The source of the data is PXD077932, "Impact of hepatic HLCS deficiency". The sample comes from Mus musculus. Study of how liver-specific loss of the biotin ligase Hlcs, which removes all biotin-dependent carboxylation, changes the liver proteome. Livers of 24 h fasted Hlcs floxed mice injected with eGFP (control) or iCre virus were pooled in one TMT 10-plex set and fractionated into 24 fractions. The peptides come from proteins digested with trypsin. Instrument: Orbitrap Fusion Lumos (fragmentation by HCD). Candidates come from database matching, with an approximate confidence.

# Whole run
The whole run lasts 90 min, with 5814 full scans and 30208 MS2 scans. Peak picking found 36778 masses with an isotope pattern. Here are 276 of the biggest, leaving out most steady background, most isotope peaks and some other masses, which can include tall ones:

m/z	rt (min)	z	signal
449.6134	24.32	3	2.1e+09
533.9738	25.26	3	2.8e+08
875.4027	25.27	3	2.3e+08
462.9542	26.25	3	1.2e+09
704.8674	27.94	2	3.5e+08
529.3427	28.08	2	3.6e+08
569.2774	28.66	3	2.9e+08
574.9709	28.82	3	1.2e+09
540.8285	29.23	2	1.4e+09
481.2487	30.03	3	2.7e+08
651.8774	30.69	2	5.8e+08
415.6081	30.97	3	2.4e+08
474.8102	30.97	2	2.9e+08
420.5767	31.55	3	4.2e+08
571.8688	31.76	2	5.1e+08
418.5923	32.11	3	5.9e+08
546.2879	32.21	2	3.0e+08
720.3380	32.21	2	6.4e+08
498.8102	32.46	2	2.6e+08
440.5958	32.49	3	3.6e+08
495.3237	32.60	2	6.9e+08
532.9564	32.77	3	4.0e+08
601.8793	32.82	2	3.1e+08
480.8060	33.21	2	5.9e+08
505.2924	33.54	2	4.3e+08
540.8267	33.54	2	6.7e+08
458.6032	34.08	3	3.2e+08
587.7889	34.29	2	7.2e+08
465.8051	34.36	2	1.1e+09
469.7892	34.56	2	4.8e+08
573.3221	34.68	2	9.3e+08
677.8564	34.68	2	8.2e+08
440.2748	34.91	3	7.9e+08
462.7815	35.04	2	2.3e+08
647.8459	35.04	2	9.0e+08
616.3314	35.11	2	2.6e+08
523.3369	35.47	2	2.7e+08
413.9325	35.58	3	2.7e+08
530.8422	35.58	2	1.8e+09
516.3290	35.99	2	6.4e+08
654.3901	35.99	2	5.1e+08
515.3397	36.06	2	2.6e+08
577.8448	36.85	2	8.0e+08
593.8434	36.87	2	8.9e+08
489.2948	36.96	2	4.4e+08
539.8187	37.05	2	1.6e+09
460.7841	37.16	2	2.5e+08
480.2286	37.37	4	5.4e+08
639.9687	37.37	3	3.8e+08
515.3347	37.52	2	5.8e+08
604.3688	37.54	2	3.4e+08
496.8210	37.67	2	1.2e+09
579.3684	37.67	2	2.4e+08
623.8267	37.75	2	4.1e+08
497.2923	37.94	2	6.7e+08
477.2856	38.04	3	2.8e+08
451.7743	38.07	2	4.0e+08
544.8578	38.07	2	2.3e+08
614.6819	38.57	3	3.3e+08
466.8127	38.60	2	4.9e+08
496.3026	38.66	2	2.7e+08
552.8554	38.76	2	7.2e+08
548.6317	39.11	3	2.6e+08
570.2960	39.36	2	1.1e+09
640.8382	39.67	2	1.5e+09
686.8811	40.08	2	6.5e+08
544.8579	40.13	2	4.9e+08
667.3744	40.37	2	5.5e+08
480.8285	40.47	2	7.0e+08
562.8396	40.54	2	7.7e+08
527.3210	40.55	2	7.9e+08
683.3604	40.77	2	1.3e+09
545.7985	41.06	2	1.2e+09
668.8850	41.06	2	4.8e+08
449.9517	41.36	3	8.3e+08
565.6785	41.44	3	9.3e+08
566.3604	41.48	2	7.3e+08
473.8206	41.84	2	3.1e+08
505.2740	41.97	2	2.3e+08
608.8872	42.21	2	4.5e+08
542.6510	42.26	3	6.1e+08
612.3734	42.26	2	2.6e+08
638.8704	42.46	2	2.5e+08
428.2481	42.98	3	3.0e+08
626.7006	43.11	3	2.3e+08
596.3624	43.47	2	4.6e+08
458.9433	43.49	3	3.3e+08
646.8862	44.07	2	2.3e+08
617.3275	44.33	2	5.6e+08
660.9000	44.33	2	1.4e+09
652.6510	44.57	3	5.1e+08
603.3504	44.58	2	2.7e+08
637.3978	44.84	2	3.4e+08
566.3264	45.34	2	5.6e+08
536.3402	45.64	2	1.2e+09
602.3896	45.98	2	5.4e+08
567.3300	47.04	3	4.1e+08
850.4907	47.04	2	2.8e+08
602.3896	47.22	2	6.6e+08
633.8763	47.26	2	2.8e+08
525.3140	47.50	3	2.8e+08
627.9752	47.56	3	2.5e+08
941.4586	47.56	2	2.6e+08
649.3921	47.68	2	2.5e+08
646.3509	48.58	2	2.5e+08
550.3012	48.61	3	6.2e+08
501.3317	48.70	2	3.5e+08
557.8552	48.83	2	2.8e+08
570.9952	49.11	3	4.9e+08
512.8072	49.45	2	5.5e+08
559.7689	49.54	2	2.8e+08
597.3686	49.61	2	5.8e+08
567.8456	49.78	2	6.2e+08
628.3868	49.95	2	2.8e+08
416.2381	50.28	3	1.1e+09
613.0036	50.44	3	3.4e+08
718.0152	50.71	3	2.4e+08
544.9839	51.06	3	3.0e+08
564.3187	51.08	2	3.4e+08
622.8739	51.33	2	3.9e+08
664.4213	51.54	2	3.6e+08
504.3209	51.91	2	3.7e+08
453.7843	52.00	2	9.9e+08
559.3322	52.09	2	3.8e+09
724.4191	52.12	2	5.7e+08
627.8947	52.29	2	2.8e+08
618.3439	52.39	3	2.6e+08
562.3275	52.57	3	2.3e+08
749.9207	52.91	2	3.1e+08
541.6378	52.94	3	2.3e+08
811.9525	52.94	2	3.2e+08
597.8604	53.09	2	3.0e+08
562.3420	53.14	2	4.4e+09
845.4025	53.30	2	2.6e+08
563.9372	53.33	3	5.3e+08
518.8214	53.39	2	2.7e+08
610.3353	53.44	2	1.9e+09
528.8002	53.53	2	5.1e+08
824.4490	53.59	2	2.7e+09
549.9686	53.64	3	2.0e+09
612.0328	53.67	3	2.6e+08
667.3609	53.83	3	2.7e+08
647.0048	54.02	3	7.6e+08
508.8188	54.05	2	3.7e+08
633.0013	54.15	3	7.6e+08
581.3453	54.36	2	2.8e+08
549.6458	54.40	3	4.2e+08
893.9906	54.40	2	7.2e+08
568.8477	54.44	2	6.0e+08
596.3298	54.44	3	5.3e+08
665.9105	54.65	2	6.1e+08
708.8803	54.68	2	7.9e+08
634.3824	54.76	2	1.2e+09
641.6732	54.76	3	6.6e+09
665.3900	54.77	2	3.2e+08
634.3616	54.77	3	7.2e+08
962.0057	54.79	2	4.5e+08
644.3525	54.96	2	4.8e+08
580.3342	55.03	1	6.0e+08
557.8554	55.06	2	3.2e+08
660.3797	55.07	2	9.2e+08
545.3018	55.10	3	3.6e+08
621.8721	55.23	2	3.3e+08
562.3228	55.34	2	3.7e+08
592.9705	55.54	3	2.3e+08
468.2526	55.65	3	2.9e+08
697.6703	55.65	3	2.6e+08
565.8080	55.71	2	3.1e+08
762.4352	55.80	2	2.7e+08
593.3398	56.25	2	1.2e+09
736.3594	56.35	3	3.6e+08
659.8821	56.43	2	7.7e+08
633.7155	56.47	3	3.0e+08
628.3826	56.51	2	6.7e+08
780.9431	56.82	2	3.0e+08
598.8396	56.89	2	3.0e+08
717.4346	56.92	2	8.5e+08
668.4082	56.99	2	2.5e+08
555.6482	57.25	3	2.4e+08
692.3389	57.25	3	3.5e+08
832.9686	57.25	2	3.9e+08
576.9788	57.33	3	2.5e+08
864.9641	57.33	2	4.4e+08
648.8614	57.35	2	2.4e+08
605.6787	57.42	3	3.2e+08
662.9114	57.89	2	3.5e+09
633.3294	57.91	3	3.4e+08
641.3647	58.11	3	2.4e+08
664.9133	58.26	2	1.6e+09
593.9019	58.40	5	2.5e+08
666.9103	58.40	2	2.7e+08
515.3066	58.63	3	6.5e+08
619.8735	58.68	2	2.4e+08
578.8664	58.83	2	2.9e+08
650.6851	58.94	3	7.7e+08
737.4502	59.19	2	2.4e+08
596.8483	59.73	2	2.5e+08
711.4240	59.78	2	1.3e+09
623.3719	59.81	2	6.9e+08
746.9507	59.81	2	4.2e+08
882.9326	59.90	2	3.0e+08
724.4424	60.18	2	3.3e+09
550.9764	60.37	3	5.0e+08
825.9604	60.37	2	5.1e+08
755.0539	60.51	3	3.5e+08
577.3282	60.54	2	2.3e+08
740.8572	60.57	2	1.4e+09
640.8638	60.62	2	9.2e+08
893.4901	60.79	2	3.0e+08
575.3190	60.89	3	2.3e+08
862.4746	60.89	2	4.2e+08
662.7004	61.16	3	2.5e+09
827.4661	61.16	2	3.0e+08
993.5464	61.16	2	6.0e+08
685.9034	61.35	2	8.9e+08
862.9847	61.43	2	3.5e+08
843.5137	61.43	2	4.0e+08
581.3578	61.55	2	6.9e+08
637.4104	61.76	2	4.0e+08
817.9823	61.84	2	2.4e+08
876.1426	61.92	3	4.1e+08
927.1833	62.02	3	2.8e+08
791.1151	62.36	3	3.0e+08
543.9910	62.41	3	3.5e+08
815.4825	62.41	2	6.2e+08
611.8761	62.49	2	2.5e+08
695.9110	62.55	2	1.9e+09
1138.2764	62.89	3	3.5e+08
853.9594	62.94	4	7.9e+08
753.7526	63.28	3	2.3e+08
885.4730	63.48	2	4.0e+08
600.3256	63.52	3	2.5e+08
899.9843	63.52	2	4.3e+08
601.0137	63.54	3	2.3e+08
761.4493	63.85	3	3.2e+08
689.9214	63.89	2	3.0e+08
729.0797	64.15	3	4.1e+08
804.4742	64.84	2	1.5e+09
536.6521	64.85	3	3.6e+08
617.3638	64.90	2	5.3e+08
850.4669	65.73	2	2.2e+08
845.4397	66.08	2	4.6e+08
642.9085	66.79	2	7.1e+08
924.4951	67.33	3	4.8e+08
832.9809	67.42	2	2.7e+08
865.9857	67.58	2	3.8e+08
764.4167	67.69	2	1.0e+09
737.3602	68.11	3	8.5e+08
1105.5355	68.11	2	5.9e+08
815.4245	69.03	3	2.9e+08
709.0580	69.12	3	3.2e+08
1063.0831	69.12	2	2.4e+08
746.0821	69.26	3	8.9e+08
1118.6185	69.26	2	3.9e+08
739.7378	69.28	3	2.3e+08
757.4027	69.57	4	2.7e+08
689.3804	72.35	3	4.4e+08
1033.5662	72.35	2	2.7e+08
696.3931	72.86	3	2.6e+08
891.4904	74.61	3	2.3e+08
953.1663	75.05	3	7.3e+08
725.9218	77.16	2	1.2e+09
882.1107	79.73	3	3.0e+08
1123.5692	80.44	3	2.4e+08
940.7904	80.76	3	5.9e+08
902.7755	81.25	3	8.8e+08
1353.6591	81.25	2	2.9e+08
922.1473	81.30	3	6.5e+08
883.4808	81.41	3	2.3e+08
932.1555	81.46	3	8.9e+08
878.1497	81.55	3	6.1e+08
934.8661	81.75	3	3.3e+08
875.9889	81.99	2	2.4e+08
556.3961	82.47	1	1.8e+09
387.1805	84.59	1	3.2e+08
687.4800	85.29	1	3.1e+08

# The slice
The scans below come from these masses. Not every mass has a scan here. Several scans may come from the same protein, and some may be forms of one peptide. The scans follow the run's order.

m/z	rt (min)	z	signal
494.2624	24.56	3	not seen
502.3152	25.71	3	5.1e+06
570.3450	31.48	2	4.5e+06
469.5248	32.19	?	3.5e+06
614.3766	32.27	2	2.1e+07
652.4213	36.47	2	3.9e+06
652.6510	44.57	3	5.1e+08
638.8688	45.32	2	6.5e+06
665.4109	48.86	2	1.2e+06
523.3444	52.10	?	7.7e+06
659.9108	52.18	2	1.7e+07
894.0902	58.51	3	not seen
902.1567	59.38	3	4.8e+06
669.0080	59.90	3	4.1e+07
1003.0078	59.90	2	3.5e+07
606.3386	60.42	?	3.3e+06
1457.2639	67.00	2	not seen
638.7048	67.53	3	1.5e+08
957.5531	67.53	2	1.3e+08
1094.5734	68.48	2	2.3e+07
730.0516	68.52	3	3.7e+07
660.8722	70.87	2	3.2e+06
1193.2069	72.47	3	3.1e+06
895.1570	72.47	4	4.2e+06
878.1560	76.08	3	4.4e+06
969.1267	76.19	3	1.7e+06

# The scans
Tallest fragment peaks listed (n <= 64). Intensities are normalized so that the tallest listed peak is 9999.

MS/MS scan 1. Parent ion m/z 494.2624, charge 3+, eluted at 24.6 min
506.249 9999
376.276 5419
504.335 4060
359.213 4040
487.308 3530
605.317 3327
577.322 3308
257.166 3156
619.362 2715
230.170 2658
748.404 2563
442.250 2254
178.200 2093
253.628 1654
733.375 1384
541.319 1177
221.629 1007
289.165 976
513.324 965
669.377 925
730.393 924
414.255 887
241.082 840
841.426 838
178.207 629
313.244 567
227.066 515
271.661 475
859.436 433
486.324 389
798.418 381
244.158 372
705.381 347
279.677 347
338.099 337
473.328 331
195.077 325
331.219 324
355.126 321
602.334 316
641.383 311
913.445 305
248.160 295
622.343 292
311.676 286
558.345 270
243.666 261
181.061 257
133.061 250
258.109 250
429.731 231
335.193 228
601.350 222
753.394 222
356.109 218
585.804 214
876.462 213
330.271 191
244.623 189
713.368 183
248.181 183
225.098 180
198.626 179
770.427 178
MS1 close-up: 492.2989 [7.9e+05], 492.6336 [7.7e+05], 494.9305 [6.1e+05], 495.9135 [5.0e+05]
Likeliest peptide: (+229.16)-EM(+15.99)VQEDQK(+229.16)
Match confidence: firm, 99%
Peak labels:
mz,ion
230.170,intact tag
244.158,y2-NH3++
258.109,internal-QE
331.219,a1
359.213,b1
376.276,y1
429.731,y5-H2O++
442.250,b2-CH4SO
486.324,y2-H2O
487.308,y2-NH3
504.335,y2
506.249,b2
541.319,b3-CH4SO
577.322,a3
601.350,y3-H2O
602.334,y3-NH3
605.317,b3
619.362,y3
669.377,b4-CH4SO
705.381,a4
730.393,y4-H2O
733.375,b4
748.404,y4
798.418,b5-CH4SO
859.436,y5-NH3
876.462,y5
913.445,b6-CH4SO

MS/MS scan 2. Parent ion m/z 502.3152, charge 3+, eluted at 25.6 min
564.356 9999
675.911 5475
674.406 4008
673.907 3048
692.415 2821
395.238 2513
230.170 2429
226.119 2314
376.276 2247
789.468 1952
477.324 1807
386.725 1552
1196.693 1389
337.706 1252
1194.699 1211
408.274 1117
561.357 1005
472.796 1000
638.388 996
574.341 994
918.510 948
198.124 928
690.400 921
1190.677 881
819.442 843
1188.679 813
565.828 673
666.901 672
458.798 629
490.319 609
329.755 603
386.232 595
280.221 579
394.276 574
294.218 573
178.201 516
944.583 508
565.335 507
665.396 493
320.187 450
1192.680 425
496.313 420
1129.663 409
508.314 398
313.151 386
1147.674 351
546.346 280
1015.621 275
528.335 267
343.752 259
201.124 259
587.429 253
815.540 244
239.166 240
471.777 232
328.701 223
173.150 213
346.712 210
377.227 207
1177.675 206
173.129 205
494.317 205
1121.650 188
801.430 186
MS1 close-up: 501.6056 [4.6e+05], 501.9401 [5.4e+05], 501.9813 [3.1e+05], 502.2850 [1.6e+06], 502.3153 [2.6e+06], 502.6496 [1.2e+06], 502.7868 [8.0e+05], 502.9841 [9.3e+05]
Likeliest peptide: (+229.16)-K(+229.16)VEEANK(+229.16)
Match confidence: firm, 99%
Peak labels:
mz,ion
230.170,intact tag
294.218,b1++
343.752,b2++
376.276,y1
408.274,b3++
472.796,b4++
490.319,y2
496.313,precursor-H2O+++
508.314,b5++
561.357,y3
565.335,b6++
587.429,b1
690.400,y4
801.430,y5-H2O
815.540,b3
819.442,y5
918.510,y6
944.583,b4
1015.621,b5
1129.663,b6

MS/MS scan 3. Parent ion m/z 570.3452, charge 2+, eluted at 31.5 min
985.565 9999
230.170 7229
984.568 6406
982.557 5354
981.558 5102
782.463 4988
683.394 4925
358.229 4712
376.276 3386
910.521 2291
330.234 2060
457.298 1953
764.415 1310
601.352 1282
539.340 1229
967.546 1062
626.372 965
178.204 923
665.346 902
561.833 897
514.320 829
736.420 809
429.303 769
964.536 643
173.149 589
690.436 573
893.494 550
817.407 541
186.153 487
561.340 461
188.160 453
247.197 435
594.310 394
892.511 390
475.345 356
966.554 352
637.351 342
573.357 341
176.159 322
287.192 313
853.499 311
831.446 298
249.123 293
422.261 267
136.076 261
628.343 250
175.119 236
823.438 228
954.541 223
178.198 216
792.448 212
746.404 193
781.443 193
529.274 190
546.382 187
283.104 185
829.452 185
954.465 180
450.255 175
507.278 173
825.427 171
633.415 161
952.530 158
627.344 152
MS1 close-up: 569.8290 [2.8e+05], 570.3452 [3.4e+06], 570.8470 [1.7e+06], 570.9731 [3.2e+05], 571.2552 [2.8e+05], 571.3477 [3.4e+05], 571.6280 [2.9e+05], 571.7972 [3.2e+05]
Likeliest peptide: (+229.16)-GYGSAVK(+229.16)
Match confidence: fair, 80%
Peak labels:
mz,ion
136.076,immonium Y
230.170,intact tag
287.192,b1
376.276,y1
422.261,a2
450.255,b2
475.345,y2
507.278,b3
546.382,y3
561.340,precursor-H2O++
561.833,precursor-NH3++
594.310,b4
633.415,y4
637.351,a5
665.346,b5
690.436,y5
736.420,a6
746.404,b6-H2O
764.415,b6
853.499,y6

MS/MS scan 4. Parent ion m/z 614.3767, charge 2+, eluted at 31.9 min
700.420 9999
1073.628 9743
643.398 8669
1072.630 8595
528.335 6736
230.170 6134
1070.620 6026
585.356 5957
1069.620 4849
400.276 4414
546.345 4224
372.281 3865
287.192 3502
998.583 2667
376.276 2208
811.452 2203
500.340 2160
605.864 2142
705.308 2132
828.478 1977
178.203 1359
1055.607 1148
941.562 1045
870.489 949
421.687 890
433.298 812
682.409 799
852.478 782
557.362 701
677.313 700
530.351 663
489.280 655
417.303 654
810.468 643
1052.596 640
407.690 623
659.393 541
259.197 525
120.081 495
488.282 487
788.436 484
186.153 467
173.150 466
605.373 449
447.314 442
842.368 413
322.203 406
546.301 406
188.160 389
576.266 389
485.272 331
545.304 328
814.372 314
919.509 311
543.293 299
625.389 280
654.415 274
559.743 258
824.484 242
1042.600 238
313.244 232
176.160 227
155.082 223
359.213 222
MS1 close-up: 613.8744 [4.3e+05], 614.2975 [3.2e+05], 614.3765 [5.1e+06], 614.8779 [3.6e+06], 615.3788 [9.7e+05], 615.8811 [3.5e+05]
Likeliest peptide: (+229.16)-GLPSGGPGK(+229.16)
Match confidence: tentative, 60%
Peak labels:
mz,ion
230.170,intact tag
259.197,a1
287.192,b1
372.281,a2
376.276,y1
400.276,b2
433.298,y2
530.351,y3
605.373,precursor-H2O++
605.864,precursor-NH3++
810.468,y7-H2O
811.452,y7-NH3
824.484,a8
828.478,y7
852.478,b8
941.562,y8

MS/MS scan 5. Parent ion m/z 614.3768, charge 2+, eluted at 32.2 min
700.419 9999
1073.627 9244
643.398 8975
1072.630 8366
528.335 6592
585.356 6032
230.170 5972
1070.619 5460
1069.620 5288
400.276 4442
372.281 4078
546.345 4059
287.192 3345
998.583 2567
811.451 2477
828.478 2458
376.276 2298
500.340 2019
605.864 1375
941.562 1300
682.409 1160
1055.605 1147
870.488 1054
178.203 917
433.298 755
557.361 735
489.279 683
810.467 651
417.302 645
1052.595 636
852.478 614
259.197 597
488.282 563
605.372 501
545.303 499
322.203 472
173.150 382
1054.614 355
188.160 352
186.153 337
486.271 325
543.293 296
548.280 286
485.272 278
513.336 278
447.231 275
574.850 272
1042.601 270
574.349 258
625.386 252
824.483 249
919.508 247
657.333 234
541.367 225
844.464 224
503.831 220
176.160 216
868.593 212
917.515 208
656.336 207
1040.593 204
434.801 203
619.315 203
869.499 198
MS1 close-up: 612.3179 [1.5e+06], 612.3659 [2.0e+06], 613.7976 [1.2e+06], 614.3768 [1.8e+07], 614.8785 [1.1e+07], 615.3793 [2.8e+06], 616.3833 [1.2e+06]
Likeliest peptide: (+229.16)-GLPSGGPGK(+229.16)
Match confidence: speculative, 35%
Peak labels:
mz,ion
230.170,intact tag
259.197,a1
287.192,b1
372.281,a2
376.276,y1
400.276,b2
433.298,y2
605.372,precursor-H2O++
605.864,precursor-NH3++
810.467,y7-H2O
811.451,y7-NH3
824.483,a8
828.478,y7
852.478,b8
941.562,y8

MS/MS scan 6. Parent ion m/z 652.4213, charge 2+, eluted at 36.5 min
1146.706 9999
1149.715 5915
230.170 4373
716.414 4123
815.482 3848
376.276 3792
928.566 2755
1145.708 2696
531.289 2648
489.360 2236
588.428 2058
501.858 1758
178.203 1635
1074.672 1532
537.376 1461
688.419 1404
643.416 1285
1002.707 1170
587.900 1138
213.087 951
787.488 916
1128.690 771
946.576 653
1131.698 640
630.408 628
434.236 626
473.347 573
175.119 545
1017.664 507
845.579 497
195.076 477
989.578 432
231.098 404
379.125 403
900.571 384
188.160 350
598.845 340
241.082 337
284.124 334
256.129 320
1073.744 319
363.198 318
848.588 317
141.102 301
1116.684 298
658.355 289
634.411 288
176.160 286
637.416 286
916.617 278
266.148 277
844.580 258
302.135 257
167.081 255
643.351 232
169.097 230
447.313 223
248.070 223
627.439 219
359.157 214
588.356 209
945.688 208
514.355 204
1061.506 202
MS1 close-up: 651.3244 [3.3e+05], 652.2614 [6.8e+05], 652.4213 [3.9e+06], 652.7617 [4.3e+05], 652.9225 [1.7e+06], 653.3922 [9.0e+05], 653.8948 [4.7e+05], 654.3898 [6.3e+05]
Likeliest peptide: (+42.01)-STAGK(+229.16)VIK(+229.16)
Match confidence: firm, 99%
Peak labels:
mz,ion
213.087,b2-H2O
230.170,intact tag
231.098,b2
284.124,b3-H2O
302.135,b3
359.157,b4
376.276,y1
473.347,y4++
489.360,y2
501.858,y5++
514.355,internal-GK(+229.16)V
537.376,y6++
587.900,y7++
588.428,y3
627.439,internal-GK(+229.16)VI
643.416,precursor-H2O++
688.419,a5
716.414,b5
787.488,a6
815.482,b6
900.571,a7
928.566,b7
945.688,y4
1002.707,y5
1073.744,y6

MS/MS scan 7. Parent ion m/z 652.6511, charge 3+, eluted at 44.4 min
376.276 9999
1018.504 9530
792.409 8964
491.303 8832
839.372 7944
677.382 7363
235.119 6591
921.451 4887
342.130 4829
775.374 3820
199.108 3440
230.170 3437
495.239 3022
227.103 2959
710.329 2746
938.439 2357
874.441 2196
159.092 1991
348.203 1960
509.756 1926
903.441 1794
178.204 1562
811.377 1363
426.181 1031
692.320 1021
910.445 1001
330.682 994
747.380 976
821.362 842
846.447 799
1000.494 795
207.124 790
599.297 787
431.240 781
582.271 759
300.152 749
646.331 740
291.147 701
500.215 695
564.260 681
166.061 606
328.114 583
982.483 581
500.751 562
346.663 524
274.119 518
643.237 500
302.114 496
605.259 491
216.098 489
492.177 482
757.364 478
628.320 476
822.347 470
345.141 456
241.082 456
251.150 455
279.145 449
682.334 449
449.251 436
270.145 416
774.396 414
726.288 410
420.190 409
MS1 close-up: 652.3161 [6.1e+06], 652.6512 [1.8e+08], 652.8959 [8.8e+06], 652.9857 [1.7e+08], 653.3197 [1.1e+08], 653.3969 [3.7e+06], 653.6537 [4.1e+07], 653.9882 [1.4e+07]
Likeliest peptide: unidentified

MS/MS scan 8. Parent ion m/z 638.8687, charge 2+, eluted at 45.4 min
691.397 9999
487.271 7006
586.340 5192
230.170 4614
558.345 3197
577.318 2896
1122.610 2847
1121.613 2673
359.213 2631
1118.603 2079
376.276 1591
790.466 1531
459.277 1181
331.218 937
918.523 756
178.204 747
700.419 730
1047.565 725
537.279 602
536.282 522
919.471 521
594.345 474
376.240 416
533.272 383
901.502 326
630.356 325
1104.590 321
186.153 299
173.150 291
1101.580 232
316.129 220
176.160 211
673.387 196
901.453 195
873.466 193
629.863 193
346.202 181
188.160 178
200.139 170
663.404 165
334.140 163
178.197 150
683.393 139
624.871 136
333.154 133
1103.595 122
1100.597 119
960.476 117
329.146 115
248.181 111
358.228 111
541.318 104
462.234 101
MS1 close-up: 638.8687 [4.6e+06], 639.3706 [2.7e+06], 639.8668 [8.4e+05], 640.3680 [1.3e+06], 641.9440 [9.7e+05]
Likeliest peptide: (+229.16)-TSPAPW(+31.99)K(+229.16)
Match confidence: good, 90%
Peak labels:
mz,ion
230.170,intact tag
331.218,b1
376.276,y1
558.345,a4
577.318,y2-NH3
586.340,b4
594.345,y2
629.863,precursor-H2O++
630.356,precursor-NH3++
673.387,y3-H2O
683.393,b5
691.397,y3
873.466,a6
901.453,b6

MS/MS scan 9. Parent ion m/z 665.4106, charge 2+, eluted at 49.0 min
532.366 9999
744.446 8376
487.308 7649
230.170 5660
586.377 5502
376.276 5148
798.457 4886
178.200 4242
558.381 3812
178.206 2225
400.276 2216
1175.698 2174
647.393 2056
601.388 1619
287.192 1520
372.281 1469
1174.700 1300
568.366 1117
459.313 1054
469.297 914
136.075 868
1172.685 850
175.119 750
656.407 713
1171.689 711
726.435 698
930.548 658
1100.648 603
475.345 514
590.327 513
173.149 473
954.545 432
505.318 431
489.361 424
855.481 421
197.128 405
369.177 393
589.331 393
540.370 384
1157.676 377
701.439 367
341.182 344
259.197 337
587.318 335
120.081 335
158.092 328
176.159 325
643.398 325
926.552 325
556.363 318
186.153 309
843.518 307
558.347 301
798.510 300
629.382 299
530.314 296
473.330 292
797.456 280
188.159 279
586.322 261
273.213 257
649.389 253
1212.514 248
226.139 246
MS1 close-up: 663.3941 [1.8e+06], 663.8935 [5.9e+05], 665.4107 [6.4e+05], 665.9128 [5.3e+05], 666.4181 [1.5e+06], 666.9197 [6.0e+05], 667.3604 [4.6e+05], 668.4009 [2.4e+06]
Likeliest peptide: (+229.16)-GLSVPN(+0.98)GVK(+229.16)
Match confidence: firm, 99%
Peak labels:
mz,ion
197.128,internal-VP
230.170,intact tag
259.197,a1
287.192,b1
369.177,internal-VPN(+0.98)G
372.281,a2
376.276,y1
400.276,b2
459.313,a3
469.297,b3-H2O
475.345,y2
487.308,b3
532.366,y3
558.381,a4
568.366,b4-H2O
586.377,b4
629.382,y4-H2O
647.393,y4
656.407,precursor-H2O++
744.446,y5
798.457,b6
843.518,y6
855.481,b7
926.552,a8
930.548,y7
954.545,b8

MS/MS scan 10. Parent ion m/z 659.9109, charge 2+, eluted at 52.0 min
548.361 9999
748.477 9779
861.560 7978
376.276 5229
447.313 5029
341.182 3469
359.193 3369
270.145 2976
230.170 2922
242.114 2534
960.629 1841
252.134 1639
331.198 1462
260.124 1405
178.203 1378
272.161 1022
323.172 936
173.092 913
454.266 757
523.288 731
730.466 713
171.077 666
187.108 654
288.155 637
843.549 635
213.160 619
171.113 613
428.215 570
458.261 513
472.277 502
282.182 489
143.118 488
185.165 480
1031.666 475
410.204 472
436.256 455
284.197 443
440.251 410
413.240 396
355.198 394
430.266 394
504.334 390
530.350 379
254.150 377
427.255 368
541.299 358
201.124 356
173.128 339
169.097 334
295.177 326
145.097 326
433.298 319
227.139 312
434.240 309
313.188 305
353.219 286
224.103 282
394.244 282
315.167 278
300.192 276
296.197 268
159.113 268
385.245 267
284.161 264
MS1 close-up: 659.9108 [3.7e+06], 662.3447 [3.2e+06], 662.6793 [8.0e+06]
Likeliest peptide: VSTAVLSITAK(+229.16)
Match confidence: firm, 99%
Peak labels:
mz,ion
143.118,internal-AV-CO
145.097,internal-TA-CO
159.113,a2
169.097,b2-H2O
171.113,internal-AV
173.092,internal-TA
173.128,internal-LS-CO
185.165,internal-VL-CO
187.108,b2
201.124,internal-LS
213.160,internal-VL
230.170,intact tag
242.114,internal-STA-H2O
254.150,internal-TAV-H2O
260.124,internal-STA
270.145,b3-H2O
272.161,internal-TAV
282.182,internal-VLS-H2O
284.197,internal-AVL
288.155,b3
300.192,internal-VLS
331.198,a4
341.182,b4-H2O
359.193,b4
376.276,y1
385.245,internal-TAVL
430.266,a5
440.251,b5-H2O
447.313,y2
458.261,b5
530.350,y3-H2O
548.361,y3
730.466,y5-H2O
748.477,y5
843.549,y6-H2O
861.560,y6
960.629,y7
1031.666,y8

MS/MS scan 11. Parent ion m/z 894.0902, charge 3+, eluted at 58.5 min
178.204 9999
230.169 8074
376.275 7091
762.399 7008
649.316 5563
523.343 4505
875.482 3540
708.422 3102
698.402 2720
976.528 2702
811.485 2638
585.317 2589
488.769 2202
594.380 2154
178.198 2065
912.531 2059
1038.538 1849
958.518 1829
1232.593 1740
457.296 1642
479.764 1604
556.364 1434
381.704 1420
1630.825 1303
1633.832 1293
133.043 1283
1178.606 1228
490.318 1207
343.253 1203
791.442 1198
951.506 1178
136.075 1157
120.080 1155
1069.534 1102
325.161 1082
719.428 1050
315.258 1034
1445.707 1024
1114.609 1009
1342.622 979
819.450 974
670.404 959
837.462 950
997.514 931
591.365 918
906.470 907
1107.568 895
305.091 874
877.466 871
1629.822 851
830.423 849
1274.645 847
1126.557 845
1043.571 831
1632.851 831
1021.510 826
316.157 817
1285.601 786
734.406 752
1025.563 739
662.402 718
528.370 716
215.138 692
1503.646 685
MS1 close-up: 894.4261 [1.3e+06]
Likeliest peptide: (+229.16)-GM(+15.99)SQLITMAC(+57.02)GSC(+57.02)SNENAFK(+229.16)
Match confidence: firm, 99%
Peak labels:
mz,ion
120.080,immonium F
133.043,immonium C(cam)
215.138,internal-IT
230.169,intact tag
305.091,internal-C(+57.02)GS
376.275,y1
523.343,y2
585.317,b4-CH4SO
594.380,y3
649.316,b4
698.402,b5-CH4SO
708.422,y4
734.406,a5
762.399,b5
811.485,b6-CH4SO
819.450,y5-H2O
837.462,y5
875.482,b6
912.531,b7-CH4SO
951.506,y6
958.518,b7-H2O
976.528,b7
1021.510,y7-NH3
1038.538,y7
1043.571,b8-CH4SO
1107.568,b8
1114.609,b9-CH4SO
1178.606,b9
1274.645,b10-CH4SO
1285.601,y9
1342.622,y10

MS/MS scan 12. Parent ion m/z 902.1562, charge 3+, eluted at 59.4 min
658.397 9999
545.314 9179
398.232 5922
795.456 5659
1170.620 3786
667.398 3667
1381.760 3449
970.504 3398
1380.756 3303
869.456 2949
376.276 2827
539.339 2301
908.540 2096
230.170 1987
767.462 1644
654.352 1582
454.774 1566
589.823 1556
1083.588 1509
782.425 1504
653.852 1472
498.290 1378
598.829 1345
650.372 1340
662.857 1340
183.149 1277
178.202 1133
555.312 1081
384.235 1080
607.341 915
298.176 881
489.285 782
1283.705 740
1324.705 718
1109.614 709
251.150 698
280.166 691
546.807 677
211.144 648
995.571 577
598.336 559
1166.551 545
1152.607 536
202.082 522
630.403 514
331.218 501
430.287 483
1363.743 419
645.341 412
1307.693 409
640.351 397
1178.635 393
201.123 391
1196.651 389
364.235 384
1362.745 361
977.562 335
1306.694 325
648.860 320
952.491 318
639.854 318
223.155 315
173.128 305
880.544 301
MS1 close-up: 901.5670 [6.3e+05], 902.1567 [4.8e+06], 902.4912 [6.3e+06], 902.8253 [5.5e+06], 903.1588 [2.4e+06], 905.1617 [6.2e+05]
Likeliest peptide: (+229.16)-TVDLHISNSQPISLTSDQYK(+229.16)
Match confidence: firm, 99%
Peak labels:
mz,ion
173.128,internal-IS-CO
183.149,internal-PI-CO
201.123,internal-IS
202.082,internal-SN
211.144,internal-PI
223.155,internal-LH-CO
230.170,intact tag
251.150,internal-LH
280.166,internal-PIS-H2O
298.176,internal-PIS
331.218,b1
364.235,internal-LHI
376.276,y1
398.232,b5++
430.287,b2
454.774,b6++
489.285,b7-H2O++
498.290,b7++
539.339,y2
545.314,b3
555.312,b8++
589.823,b9-H2O++
598.829,b9++
630.403,a4
650.372,y3-NH3
653.852,b10-H2O++
654.352,b10-H2O++ 13C
658.397,b4
662.857,b10++
667.398,y3
767.462,a5
782.425,y4
795.456,b5
869.456,y5
880.544,a6
908.540,b6
952.491,y6-H2O
970.504,y6
977.562,b7-H2O
995.571,b7
1083.588,y7
1109.614,b8
1152.607,y8-H2O
1170.620,y8
1178.635,b9-H2O
1196.651,b9
1283.705,y9
1306.694,b10-H2O
1307.693,b10-H2O 13C
1324.705,b10
1362.745,y10-H2O
1363.743,y10-NH3
1380.756,y10
1381.760,y10 13C

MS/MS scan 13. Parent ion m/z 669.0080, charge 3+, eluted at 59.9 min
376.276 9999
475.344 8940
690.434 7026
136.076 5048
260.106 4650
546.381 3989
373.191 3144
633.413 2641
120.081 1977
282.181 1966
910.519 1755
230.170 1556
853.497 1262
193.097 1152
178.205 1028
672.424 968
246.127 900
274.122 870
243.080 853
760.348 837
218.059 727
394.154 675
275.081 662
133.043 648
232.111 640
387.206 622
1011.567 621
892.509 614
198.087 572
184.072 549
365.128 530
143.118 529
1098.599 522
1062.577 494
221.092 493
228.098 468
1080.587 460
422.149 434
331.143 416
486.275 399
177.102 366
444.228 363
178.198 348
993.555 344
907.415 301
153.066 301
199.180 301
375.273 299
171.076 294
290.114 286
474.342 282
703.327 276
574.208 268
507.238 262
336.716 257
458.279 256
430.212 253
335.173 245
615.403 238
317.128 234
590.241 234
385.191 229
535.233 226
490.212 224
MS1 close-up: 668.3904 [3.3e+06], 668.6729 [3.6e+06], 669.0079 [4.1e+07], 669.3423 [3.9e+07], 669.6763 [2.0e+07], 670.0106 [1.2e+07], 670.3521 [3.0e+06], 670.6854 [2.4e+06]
Likeliest peptide: VC(+57.02)LIGC(+57.02)GFSTGYGSAVK(+229.16)
Match confidence: firm, 99%
Peak labels:
mz,ion
120.081,immonium F
133.043,immonium C(cam)
136.076,immonium Y
193.097,internal-GY-CO
218.059,internal-GC(+57.02)
221.092,internal-GY
230.170,intact tag
232.111,a2
246.127,internal-C(+57.02)L-CO
260.106,b2
274.122,internal-C(+57.02)L
275.081,internal-GC(+57.02)G
331.143,internal-IGC(+57.02)
336.716,y5-H2O++
365.128,internal-C(+57.02)GF
373.191,b3
376.276,y1
387.206,internal-C(+57.02)LI
422.149,internal-GC(+57.02)GF
444.228,internal-C(+57.02)LIG
458.279,a4
475.344,y2
486.275,b4
546.381,y3
615.403,y4-H2O
633.413,y4
672.424,y5-H2O
690.434,y5
703.327,b6
760.348,b7
853.497,y6
892.509,y7-H2O
907.415,b8
910.519,y7
993.555,y8-H2O
1011.567,y8
1080.587,y9-H2O
1098.599,y9

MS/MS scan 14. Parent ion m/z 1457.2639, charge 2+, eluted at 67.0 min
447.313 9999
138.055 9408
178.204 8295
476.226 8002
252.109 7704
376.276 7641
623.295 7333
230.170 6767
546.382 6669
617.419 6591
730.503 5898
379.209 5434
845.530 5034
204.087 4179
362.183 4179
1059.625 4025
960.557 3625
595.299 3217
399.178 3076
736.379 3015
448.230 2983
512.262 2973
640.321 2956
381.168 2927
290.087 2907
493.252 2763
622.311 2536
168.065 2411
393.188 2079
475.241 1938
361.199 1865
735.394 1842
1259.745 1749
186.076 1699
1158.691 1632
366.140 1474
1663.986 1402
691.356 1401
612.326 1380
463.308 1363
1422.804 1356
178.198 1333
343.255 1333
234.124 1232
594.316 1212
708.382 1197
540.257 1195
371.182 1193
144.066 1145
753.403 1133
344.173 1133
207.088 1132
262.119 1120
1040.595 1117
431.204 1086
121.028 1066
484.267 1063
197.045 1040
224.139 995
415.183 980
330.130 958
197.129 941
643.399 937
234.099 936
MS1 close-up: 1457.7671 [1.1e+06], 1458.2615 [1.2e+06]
Likeliest peptide: QIHNFISTSTFSQYTVVDDIAVAK(+229.16)
Match confidence: firm, 99%
Peak labels:
mz,ion
224.139,b2-H2O
230.170,intact tag
234.124,internal-NF-CO
252.109,internal-HN
262.119,internal-NF
330.130,internal-VDD
361.199,b3-H2O
362.183,b3-NH3
376.276,y1
379.209,b3
399.178,internal-HNF
415.183,internal-DDIA
447.313,y2
475.241,b4-H2O
476.226,b4-NH3
493.252,b4
512.262,internal-IHNF
546.382,y3
612.326,a5
617.419,y4
622.311,b5-H2O
623.295,b5-NH3
640.321,b5
730.503,y5
735.394,b6-H2O
736.379,b6-NH3
753.403,b6
845.530,y6
960.557,y7
1059.625,y8
1158.691,y9
1259.745,y10
1422.804,y11

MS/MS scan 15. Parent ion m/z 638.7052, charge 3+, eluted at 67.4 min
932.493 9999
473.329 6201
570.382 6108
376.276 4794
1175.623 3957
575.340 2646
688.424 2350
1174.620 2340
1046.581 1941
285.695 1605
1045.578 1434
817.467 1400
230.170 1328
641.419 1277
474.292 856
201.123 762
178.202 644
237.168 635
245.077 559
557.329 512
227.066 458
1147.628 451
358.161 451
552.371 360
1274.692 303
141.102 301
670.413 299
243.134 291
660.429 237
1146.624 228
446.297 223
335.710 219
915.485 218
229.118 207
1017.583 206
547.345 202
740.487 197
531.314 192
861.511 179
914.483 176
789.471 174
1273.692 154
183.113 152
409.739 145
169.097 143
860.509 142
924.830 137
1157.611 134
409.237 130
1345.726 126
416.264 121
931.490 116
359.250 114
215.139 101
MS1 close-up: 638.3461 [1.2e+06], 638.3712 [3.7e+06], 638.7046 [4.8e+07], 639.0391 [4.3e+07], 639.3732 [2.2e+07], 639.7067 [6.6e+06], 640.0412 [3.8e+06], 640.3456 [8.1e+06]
Likeliest peptide: (+229.16)-PFTIEDIEVAPPK(+229.16)
Match confidence: firm, 99%
Peak labels:
mz,ion
141.102,internal-AP-CO
169.097,internal-AP
201.123,internal-DI-CO
215.139,internal-TI
227.066,internal-ED-H2O
229.118,internal-DI
230.170,intact tag
237.168,y2++
243.134,internal-IE
245.077,internal-ED
285.695,y3++
358.161,internal-IED
359.250,y1-NH3
376.276,y1
446.297,a2
473.329,y2
474.292,b2
547.345,a3
552.371,y3-H2O
557.329,b3-H2O
570.382,y3
575.340,b3
641.419,y4
660.429,a4
670.413,b4-H2O
688.424,b4
740.487,y5
789.471,a5
817.467,b5
914.483,b6-H2O
932.493,b6
1017.583,a7
1045.578,b7
1146.624,a8
1174.620,b8
1273.692,b9

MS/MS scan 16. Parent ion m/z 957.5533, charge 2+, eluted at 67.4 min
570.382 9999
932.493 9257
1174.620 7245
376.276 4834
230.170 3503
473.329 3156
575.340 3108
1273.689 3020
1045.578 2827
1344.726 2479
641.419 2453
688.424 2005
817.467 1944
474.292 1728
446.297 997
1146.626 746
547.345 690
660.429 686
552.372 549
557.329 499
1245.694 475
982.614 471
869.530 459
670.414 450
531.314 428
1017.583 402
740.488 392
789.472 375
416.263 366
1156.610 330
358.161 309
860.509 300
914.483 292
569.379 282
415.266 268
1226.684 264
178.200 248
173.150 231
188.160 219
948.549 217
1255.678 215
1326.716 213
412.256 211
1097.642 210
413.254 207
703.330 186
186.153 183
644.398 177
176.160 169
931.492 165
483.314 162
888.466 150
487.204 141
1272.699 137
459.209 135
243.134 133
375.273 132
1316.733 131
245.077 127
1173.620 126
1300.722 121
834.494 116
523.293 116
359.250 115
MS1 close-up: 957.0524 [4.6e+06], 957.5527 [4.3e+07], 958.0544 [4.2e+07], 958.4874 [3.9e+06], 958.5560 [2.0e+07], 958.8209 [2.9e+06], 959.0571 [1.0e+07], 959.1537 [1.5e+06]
The same neutral mass as scan 15, in a different charge state and at about the same time. Shared peaks include that scan's b7, b8, b9, y1, y2, y3, y4 and y5.
Likeliest peptide: (+229.16)-PFTIEDIEVAPPK(+229.16)
Match confidence: firm, 99%
Peak labels:
mz,ion
230.170,intact tag
243.134,internal-IE
245.077,internal-ED
358.161,internal-IED
359.250,y1-NH3
376.276,y1
446.297,a2
459.209,internal-TIED
473.329,y2
474.292,b2
487.204,internal-EDIE
547.345,a3
552.372,y3-H2O
557.329,b3-H2O
570.382,y3
575.340,b3
641.419,y4
660.429,a4
670.414,b4-H2O
688.424,b4
740.488,y5
789.472,a5
817.467,b5
869.530,y6
914.483,b6-H2O
932.493,b6
948.549,precursor-H2O++
982.614,y7
1017.583,a7
1045.578,b7
1097.642,y8
1146.626,a8
1156.610,b8-H2O
1174.620,b8
1226.684,y9
1245.694,a9
1255.678,b9-H2O
1273.689,b9
1316.733,a10
1326.716,b10-H2O
1344.726,b10

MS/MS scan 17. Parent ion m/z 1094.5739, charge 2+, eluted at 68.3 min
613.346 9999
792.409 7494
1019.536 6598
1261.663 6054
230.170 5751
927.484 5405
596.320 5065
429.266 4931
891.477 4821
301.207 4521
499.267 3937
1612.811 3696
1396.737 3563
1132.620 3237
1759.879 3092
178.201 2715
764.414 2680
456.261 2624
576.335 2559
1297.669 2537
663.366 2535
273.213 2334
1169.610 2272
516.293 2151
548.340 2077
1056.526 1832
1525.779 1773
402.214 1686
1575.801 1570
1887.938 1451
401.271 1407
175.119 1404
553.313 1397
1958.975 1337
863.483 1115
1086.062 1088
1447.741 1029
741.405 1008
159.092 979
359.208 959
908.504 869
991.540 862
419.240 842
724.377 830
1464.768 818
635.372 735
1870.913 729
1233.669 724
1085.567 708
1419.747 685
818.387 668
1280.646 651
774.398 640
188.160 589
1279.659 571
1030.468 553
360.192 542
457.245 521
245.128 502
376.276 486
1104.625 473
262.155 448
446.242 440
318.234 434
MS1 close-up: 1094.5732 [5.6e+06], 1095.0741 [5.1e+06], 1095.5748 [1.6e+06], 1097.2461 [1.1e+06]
Likeliest peptide: (+229.16)-AQFSEVQLEWQPPPFR
Match confidence: firm, 99%
Peak labels:
mz,ion
159.092,immonium W
175.119,y1
230.170,intact tag
245.128,internal-PF
273.213,a1
301.207,b1
401.271,a2
402.214,y3-NH3
419.240,y3
429.266,b2
499.267,y4-NH3
516.293,y4
548.340,a3
576.335,b3
596.320,y5-NH3
613.346,y5
635.372,a4
663.366,b4
724.377,y6-NH3
741.405,y6
764.414,a5
774.398,b5-H2O
792.409,b5
863.483,a6
891.477,b6
927.484,y7
991.540,a7
1019.536,b7
1056.526,y8
1085.567,precursor-H2O++
1086.062,precursor-NH3++
1104.625,a8
1132.620,b8
1169.610,y9
1233.669,a9
1261.663,b9
1279.659,y10-H2O
1280.646,y10-NH3
1297.669,y10
1396.737,y11
1419.747,a10
1447.741,b10
1525.779,y12
1575.801,b11
1612.811,y13
1759.879,y14
1870.913,y15-NH3
1887.938,y15

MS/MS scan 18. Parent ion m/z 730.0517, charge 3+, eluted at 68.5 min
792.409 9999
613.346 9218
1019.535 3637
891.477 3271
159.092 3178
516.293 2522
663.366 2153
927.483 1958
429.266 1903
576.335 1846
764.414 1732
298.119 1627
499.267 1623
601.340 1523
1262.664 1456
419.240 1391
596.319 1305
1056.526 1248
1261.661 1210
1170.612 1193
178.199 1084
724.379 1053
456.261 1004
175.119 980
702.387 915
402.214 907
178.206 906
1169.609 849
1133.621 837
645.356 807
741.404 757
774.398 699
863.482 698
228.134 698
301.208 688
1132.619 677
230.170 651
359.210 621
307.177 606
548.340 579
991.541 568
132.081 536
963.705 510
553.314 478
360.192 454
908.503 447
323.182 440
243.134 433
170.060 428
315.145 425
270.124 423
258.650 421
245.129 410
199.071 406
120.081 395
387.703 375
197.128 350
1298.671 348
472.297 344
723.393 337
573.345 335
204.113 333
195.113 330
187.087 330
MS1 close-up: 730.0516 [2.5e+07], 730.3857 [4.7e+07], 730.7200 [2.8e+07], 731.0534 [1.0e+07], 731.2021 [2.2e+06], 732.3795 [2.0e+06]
Same neutral mass as scan 17, at another charge and at about the same time. Shared peaks include that scan's y1, y3, y4, y5, y6, y7, y8 and y9.
Likeliest peptide: (+229.16)-AQFSEVQLEWQPPPFR
Match confidence: firm, 99%
Peak labels:
mz,ion
120.081,immonium F
159.092,immonium W
175.119,y1
195.113,internal-PP
228.134,internal-VQ
230.170,intact tag
243.134,internal-LE
245.129,internal-PF
258.650,y4++
301.208,b1
307.177,y5++
315.145,internal-WQ
402.214,y3-NH3
419.240,y3
429.266,b2
499.267,y4-NH3
516.293,y4
548.340,a3
576.335,b3
596.319,y5-NH3
613.346,y5
645.356,b4-H2O
663.366,b4
724.379,precursor-NH3+++
741.404,y6
764.414,a5
774.398,b5-H2O
792.409,b5
863.482,a6
891.477,b6
927.483,y7
991.541,a7
1019.535,b7
1056.526,y8
1132.619,b8
1133.621,b8 13C
1169.609,y9
1170.612,y9 13C
1261.661,b9
1262.664,b9 13C

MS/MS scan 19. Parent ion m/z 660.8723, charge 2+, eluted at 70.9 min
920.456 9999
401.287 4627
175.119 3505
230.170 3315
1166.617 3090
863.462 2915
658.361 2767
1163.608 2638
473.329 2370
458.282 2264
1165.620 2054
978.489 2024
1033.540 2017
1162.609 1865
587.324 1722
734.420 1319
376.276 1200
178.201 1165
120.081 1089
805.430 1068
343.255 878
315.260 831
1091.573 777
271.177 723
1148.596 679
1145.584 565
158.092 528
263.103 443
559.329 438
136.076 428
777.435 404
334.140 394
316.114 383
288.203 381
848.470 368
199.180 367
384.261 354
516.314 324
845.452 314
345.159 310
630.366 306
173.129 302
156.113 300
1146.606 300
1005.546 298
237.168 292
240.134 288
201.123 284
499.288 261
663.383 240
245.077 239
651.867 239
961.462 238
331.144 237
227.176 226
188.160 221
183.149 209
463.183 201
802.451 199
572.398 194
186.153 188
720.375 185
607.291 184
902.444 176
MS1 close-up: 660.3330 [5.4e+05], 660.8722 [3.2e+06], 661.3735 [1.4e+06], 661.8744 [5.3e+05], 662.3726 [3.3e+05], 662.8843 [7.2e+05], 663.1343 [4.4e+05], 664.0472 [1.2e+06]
Likeliest peptide: (+229.16)-IN(+0.98)EAFDLLR
Match confidence: firm, 99%
Peak labels:
mz,ion
120.081,immonium F
158.092,y1-NH3
175.119,y1
199.180,internal-LL-CO
227.176,internal-LL
230.170,intact tag
245.077,internal-N(+0.98)E
263.103,internal-FD
271.177,y2-NH3
288.203,y2
315.260,a1
316.114,internal-N(+0.98)EA
334.140,internal-AFD
343.255,b1
384.261,y3-NH3
401.287,y3
458.282,b2
463.183,internal-N(+0.98)EAF
499.288,y4-NH3
516.314,y4
559.329,a3
587.324,b3
630.366,a4
651.867,precursor-H2O++
658.361,b4
663.383,y5
734.420,y6
777.435,a5
805.430,b5
845.452,y7-H2O
863.462,y7
902.444,b6-H2O
920.456,b6
961.462,y8-NH3
978.489,y8
1005.546,a7
1033.540,b7

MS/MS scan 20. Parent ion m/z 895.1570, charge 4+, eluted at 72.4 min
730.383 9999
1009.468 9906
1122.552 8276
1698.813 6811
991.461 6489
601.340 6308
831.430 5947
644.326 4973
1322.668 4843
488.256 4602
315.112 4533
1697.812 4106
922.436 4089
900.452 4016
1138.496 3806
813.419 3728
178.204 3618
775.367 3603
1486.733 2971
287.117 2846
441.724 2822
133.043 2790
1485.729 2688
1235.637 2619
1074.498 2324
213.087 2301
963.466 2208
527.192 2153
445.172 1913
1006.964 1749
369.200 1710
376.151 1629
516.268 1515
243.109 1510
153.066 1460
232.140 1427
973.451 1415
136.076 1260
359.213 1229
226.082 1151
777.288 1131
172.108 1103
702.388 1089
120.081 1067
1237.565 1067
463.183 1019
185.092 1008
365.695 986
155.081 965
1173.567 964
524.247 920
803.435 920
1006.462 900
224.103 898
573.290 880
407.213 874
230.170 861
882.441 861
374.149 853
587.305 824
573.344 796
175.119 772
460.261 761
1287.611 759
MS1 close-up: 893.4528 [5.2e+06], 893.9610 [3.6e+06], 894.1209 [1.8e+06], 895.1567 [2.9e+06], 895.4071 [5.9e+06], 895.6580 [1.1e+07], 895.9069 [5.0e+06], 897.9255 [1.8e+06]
Likeliest peptide: (+229.16)-EELETC(+57.02)M(+15.99)VNQSPGC(+57.02)PDYSILSFMGAFHGR
Match confidence: firm, 99%
Peak labels:
mz,ion
120.081,immonium F
133.043,immonium C(cam)
136.076,immonium Y
155.081,internal-PG
175.119,y1
185.092,internal-SP
213.087,internal-PD
230.170,intact tag
232.140,y2
243.109,internal-NQ
315.112,internal-PGC(+57.02)
359.213,b1
369.200,y3
376.151,internal-PDY
460.261,a2
463.183,internal-PDYS
488.256,b2
516.268,y4
527.192,internal-PGC(+57.02)PD
573.344,a3
587.305,y5
601.340,b3
644.326,y6
702.388,a4
730.383,b4
775.367,y7
803.435,a5
813.419,b5-H2O
831.430,b5
922.436,y8
963.466,a6
973.451,b6-H2O
991.461,b6
1006.462,y18++
1006.964,y18++ 13C
1009.468,y9
1074.498,b7-CH4SO
1122.552,y10
1138.496,b7
1173.567,b8-CH4SO
1235.637,y11
1237.565,b8
1287.611,b9-CH4SO
1322.668,y12
1485.729,y13
1486.733,y13 13C
1697.812,y15
1698.813,y15 13C

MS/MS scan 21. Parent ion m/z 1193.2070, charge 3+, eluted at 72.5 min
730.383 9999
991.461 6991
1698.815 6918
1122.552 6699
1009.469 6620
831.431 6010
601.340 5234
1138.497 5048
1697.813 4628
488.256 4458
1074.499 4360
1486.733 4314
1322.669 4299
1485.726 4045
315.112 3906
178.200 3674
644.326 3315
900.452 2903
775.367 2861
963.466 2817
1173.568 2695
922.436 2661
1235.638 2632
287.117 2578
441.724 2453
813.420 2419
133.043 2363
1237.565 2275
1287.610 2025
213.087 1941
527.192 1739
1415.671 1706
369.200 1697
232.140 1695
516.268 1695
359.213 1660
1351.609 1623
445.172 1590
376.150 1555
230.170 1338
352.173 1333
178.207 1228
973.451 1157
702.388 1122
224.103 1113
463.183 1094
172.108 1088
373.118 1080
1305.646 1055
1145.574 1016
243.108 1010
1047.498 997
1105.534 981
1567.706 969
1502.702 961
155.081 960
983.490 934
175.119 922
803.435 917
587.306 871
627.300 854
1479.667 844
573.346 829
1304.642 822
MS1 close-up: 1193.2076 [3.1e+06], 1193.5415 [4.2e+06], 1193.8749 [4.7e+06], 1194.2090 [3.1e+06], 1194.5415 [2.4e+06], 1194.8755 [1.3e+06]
Same neutral mass as scan 20, in a different charge state and at about the same time. Shared peaks include scan 20's y7, y8, y9, y10, y11, y12, y13 and y15.
Likeliest peptide: (+229.16)-EELETC(+57.02)M(+15.99)VNQSPGC(+57.02)PDYSILSFMGAFHGR
Match confidence: firm, 99%
Peak labels:
mz,ion
133.043,immonium C(cam)
155.081,internal-PG
175.119,y1
213.087,internal-PD
230.170,intact tag
232.140,y2
243.108,internal-NQ
315.112,internal-PGC(+57.02)
352.173,y3-NH3
359.213,b1
369.200,y3
373.118,internal-C(+57.02)PD
376.150,internal-PDY
463.183,internal-PDYS
488.256,b2
516.268,y4
527.192,internal-PGC(+57.02)PD
573.346,a3
587.306,y5
601.340,b3
627.300,y6-NH3
644.326,y6
702.388,a4
730.383,b4
775.367,y7
803.435,a5
813.420,b5-H2O
831.431,b5
922.436,y8
963.466,a6
973.451,b6-H2O
991.461,b6
1009.469,y9
1074.499,b7-CH4SO
1105.534,y10-NH3
1122.552,y10
1138.497,b7
1173.568,b8-CH4SO
1235.638,y11
1237.565,b8
1287.610,b9-CH4SO
1305.646,y12-NH3
1322.669,y12
1351.609,b9
1415.671,b10-CH4SO
1479.667,b10
1485.726,y13
1486.733,y13 13C
1502.702,b11-CH4SO
1697.813,y15
1698.815,y15 13C

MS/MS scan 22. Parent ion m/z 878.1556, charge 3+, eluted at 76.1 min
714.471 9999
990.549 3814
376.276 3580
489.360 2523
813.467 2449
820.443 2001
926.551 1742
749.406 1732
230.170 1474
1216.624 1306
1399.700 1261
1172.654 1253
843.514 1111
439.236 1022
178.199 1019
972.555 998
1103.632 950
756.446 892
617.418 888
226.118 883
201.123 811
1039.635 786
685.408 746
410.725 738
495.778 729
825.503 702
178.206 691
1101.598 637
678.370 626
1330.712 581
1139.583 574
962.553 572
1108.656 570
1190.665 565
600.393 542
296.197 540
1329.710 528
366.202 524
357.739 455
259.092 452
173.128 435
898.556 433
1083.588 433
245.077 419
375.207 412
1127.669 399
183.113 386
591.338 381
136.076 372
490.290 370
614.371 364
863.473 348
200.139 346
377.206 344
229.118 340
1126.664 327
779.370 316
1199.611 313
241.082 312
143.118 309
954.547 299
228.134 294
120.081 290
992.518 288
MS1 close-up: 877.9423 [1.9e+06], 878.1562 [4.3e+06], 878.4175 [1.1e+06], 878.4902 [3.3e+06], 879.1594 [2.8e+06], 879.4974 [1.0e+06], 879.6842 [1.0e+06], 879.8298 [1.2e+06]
Likeliest peptide: (+229.16)-M(+15.99)ITSAAGIISLLDEEEPQLK(+229.16)
Match confidence: firm, 99%
Peak labels:
mz,ion
173.128,internal-IS-CO
183.113,internal-IS-H2O
201.123,internal-IS
226.118,internal-PQ
229.118,internal-LD
230.170,intact tag
241.082,internal-EE-H2O
245.077,internal-DE
259.092,internal-EE
357.739,y4++
376.276,y1
377.206,b1
489.360,y2
490.290,b2
591.338,b3
600.393,y3-NH3
614.371,b4-CH4SO
617.418,y3
678.370,b4
685.408,b5-CH4SO
714.471,y4
749.406,b5
756.446,b6-CH4SO
813.467,b7-CH4SO
820.443,b6
825.503,y5-H2O
843.514,y5
926.551,b8-CH4SO
954.547,y6-H2O
962.553,a8
972.555,y6
990.549,b8
1039.635,b9-CH4SO
1083.588,y7-H2O
1101.598,y7
1103.632,b9
1126.664,b10-CH4SO
1127.669,b10-CH4SO 13C
1172.654,b10-H2O
1190.665,b10
1216.624,y8
1329.710,y9
1330.712,y9 13C

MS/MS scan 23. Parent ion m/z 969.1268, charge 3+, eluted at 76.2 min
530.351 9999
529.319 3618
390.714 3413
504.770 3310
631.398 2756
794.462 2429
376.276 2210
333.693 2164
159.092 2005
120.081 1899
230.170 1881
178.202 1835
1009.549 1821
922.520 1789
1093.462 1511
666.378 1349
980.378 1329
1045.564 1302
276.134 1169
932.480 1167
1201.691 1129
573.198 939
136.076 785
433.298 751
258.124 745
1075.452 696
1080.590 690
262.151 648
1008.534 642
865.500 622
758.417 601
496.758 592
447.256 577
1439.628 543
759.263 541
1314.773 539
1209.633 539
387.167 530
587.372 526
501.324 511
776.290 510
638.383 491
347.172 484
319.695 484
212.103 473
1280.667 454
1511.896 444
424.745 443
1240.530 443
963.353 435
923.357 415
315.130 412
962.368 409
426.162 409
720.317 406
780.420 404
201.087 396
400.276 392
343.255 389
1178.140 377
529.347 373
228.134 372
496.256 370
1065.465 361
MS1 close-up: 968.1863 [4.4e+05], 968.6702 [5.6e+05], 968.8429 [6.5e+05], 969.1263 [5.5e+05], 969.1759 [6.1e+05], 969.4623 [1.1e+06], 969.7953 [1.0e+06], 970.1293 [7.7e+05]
Likeliest peptide: QDAQM(+15.99)ADFGIFQAWAEASGAYTPGK(+229.16)
Match confidence: firm, 99%
Peak labels:
mz,ion
120.081,immonium F
136.076,immonium Y
159.092,immonium W
201.087,internal-AE
230.170,intact tag
258.124,internal-AW
276.134,internal-FQ
315.130,b3
347.172,internal-FQA
376.276,y1
387.167,internal-WAE
426.162,b4-NH3
433.298,y2
530.351,y3
573.198,b5-NH3
631.398,y4
759.263,b7-NH3
776.290,b7
794.462,y5
865.500,y6
922.520,y7
923.357,b8
962.368,b9-H2O
963.353,b9-NH3
980.378,b9
1009.549,y8
1065.465,a10
1075.452,b10-H2O
1080.590,y9
1093.462,b10
1209.633,y10
1240.530,b11
1280.667,y11
1439.628,b13

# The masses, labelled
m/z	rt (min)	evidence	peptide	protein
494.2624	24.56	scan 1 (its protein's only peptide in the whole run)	(+229.16)-EM(+15.99)VQEDQK(+229.16)	Gga1 (rests on one peptide)
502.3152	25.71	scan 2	(+229.16)-K(+229.16)VEEANK(+229.16)	Dab2
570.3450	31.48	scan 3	(+229.16)-GYGSAVK(+229.16) (uncertain)	Adh1, if the peptide is right
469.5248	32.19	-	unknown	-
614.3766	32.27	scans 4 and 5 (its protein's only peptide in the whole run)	(+229.16)-GLPSGGPGK(+229.16) (uncertain)	Uncharacterized protein C15orf39 homolog (Q3TEI4), if the peptide is right (rests on one peptide)
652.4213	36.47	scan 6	(+42.01)-STAGK(+229.16)VIK(+229.16)	Adh1
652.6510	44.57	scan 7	unknown	-
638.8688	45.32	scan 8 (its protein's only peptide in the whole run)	(+229.16)-TSPAPW(+31.99)K(+229.16)	Srrm2 (rests on one peptide)
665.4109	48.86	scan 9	(+229.16)-GLSVPN(+0.98)GVK(+229.16)	Dab2
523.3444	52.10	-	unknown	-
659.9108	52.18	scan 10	VSTAVLSITAK(+229.16)	Psmd1
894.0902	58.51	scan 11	(+229.16)-GM(+15.99)SQLITMAC(+57.02)GSC(+57.02)SNENAFK(+229.16)	Abat
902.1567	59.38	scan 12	(+229.16)-TVDLHISNSQPISLTSDQYK(+229.16)	Irf3
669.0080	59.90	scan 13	VC(+57.02)LIGC(+57.02)GFSTGYGSAVK(+229.16)	Adh1
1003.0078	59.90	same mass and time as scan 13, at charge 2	VC(+57.02)LIGC(+57.02)GFSTGYGSAVK(+229.16)	Adh1
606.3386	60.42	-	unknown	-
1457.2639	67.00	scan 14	QIHNFISTSTFSQYTVVDDIAVAK(+229.16)	Adh1
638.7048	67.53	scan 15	(+229.16)-PFTIEDIEVAPPK(+229.16)	Adh1
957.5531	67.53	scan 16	(+229.16)-PFTIEDIEVAPPK(+229.16)	Adh1
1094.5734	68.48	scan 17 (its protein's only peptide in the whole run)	(+229.16)-AQFSEVQLEWQPPPFR	Tmt1b (rests on one peptide)
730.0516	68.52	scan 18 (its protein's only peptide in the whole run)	(+229.16)-AQFSEVQLEWQPPPFR	Tmt1b (rests on one peptide)
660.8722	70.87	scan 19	(+229.16)-IN(+0.98)EAFDLLR	Adh1
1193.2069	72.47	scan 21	(+229.16)-EELETC(+57.02)M(+15.99)VNQSPGC(+57.02)PDYSILSFMGAFHGR	Abat
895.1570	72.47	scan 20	(+229.16)-EELETC(+57.02)M(+15.99)VNQSPGC(+57.02)PDYSILSFMGAFHGR	Abat
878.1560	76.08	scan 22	(+229.16)-M(+15.99)ITSAAGIISLLDEEEPQLK(+229.16)	Psmd1
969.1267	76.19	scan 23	QDAQM(+15.99)ADFGIFQAWAEASGAYTPGK(+229.16)	Irf3

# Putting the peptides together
- Scans 2 and 9: 2 peptides of Disabled homolog 2 (Dab2, P98078). These scans cover residues 181-187 and 405-413 of its 766 residues.
- Scans 6, 13, 14, 15, 16 and 19: 5 peptides of Alcohol dehydrogenase 1 (Adh1, P00329). These scans cover residues 2-9, 21-33, 137-160, 170-186 and 356-364 of its 375 residues. Scan 3 may belong here too.
- Scans 10 and 22: 2 peptides of 26S proteasome non-ATPase regulatory subunit 1 (Psmd1, Q3TXS7). These scans cover residues 1-20 and 828-838 of its 953 residues.
- Scans 11, 20 and 21: 2 peptides of 4-aminobutyrate aminotransferase, mitochondrial (Abat, P61922). These scans cover residues 154-173 and 192-220 of its 500 residues.
- Scans 12 and 23: 2 peptides of Interferon regulatory factor 3 (Irf3, P70671). These scans cover residues 44-68 and 382-401 of its 419 residues.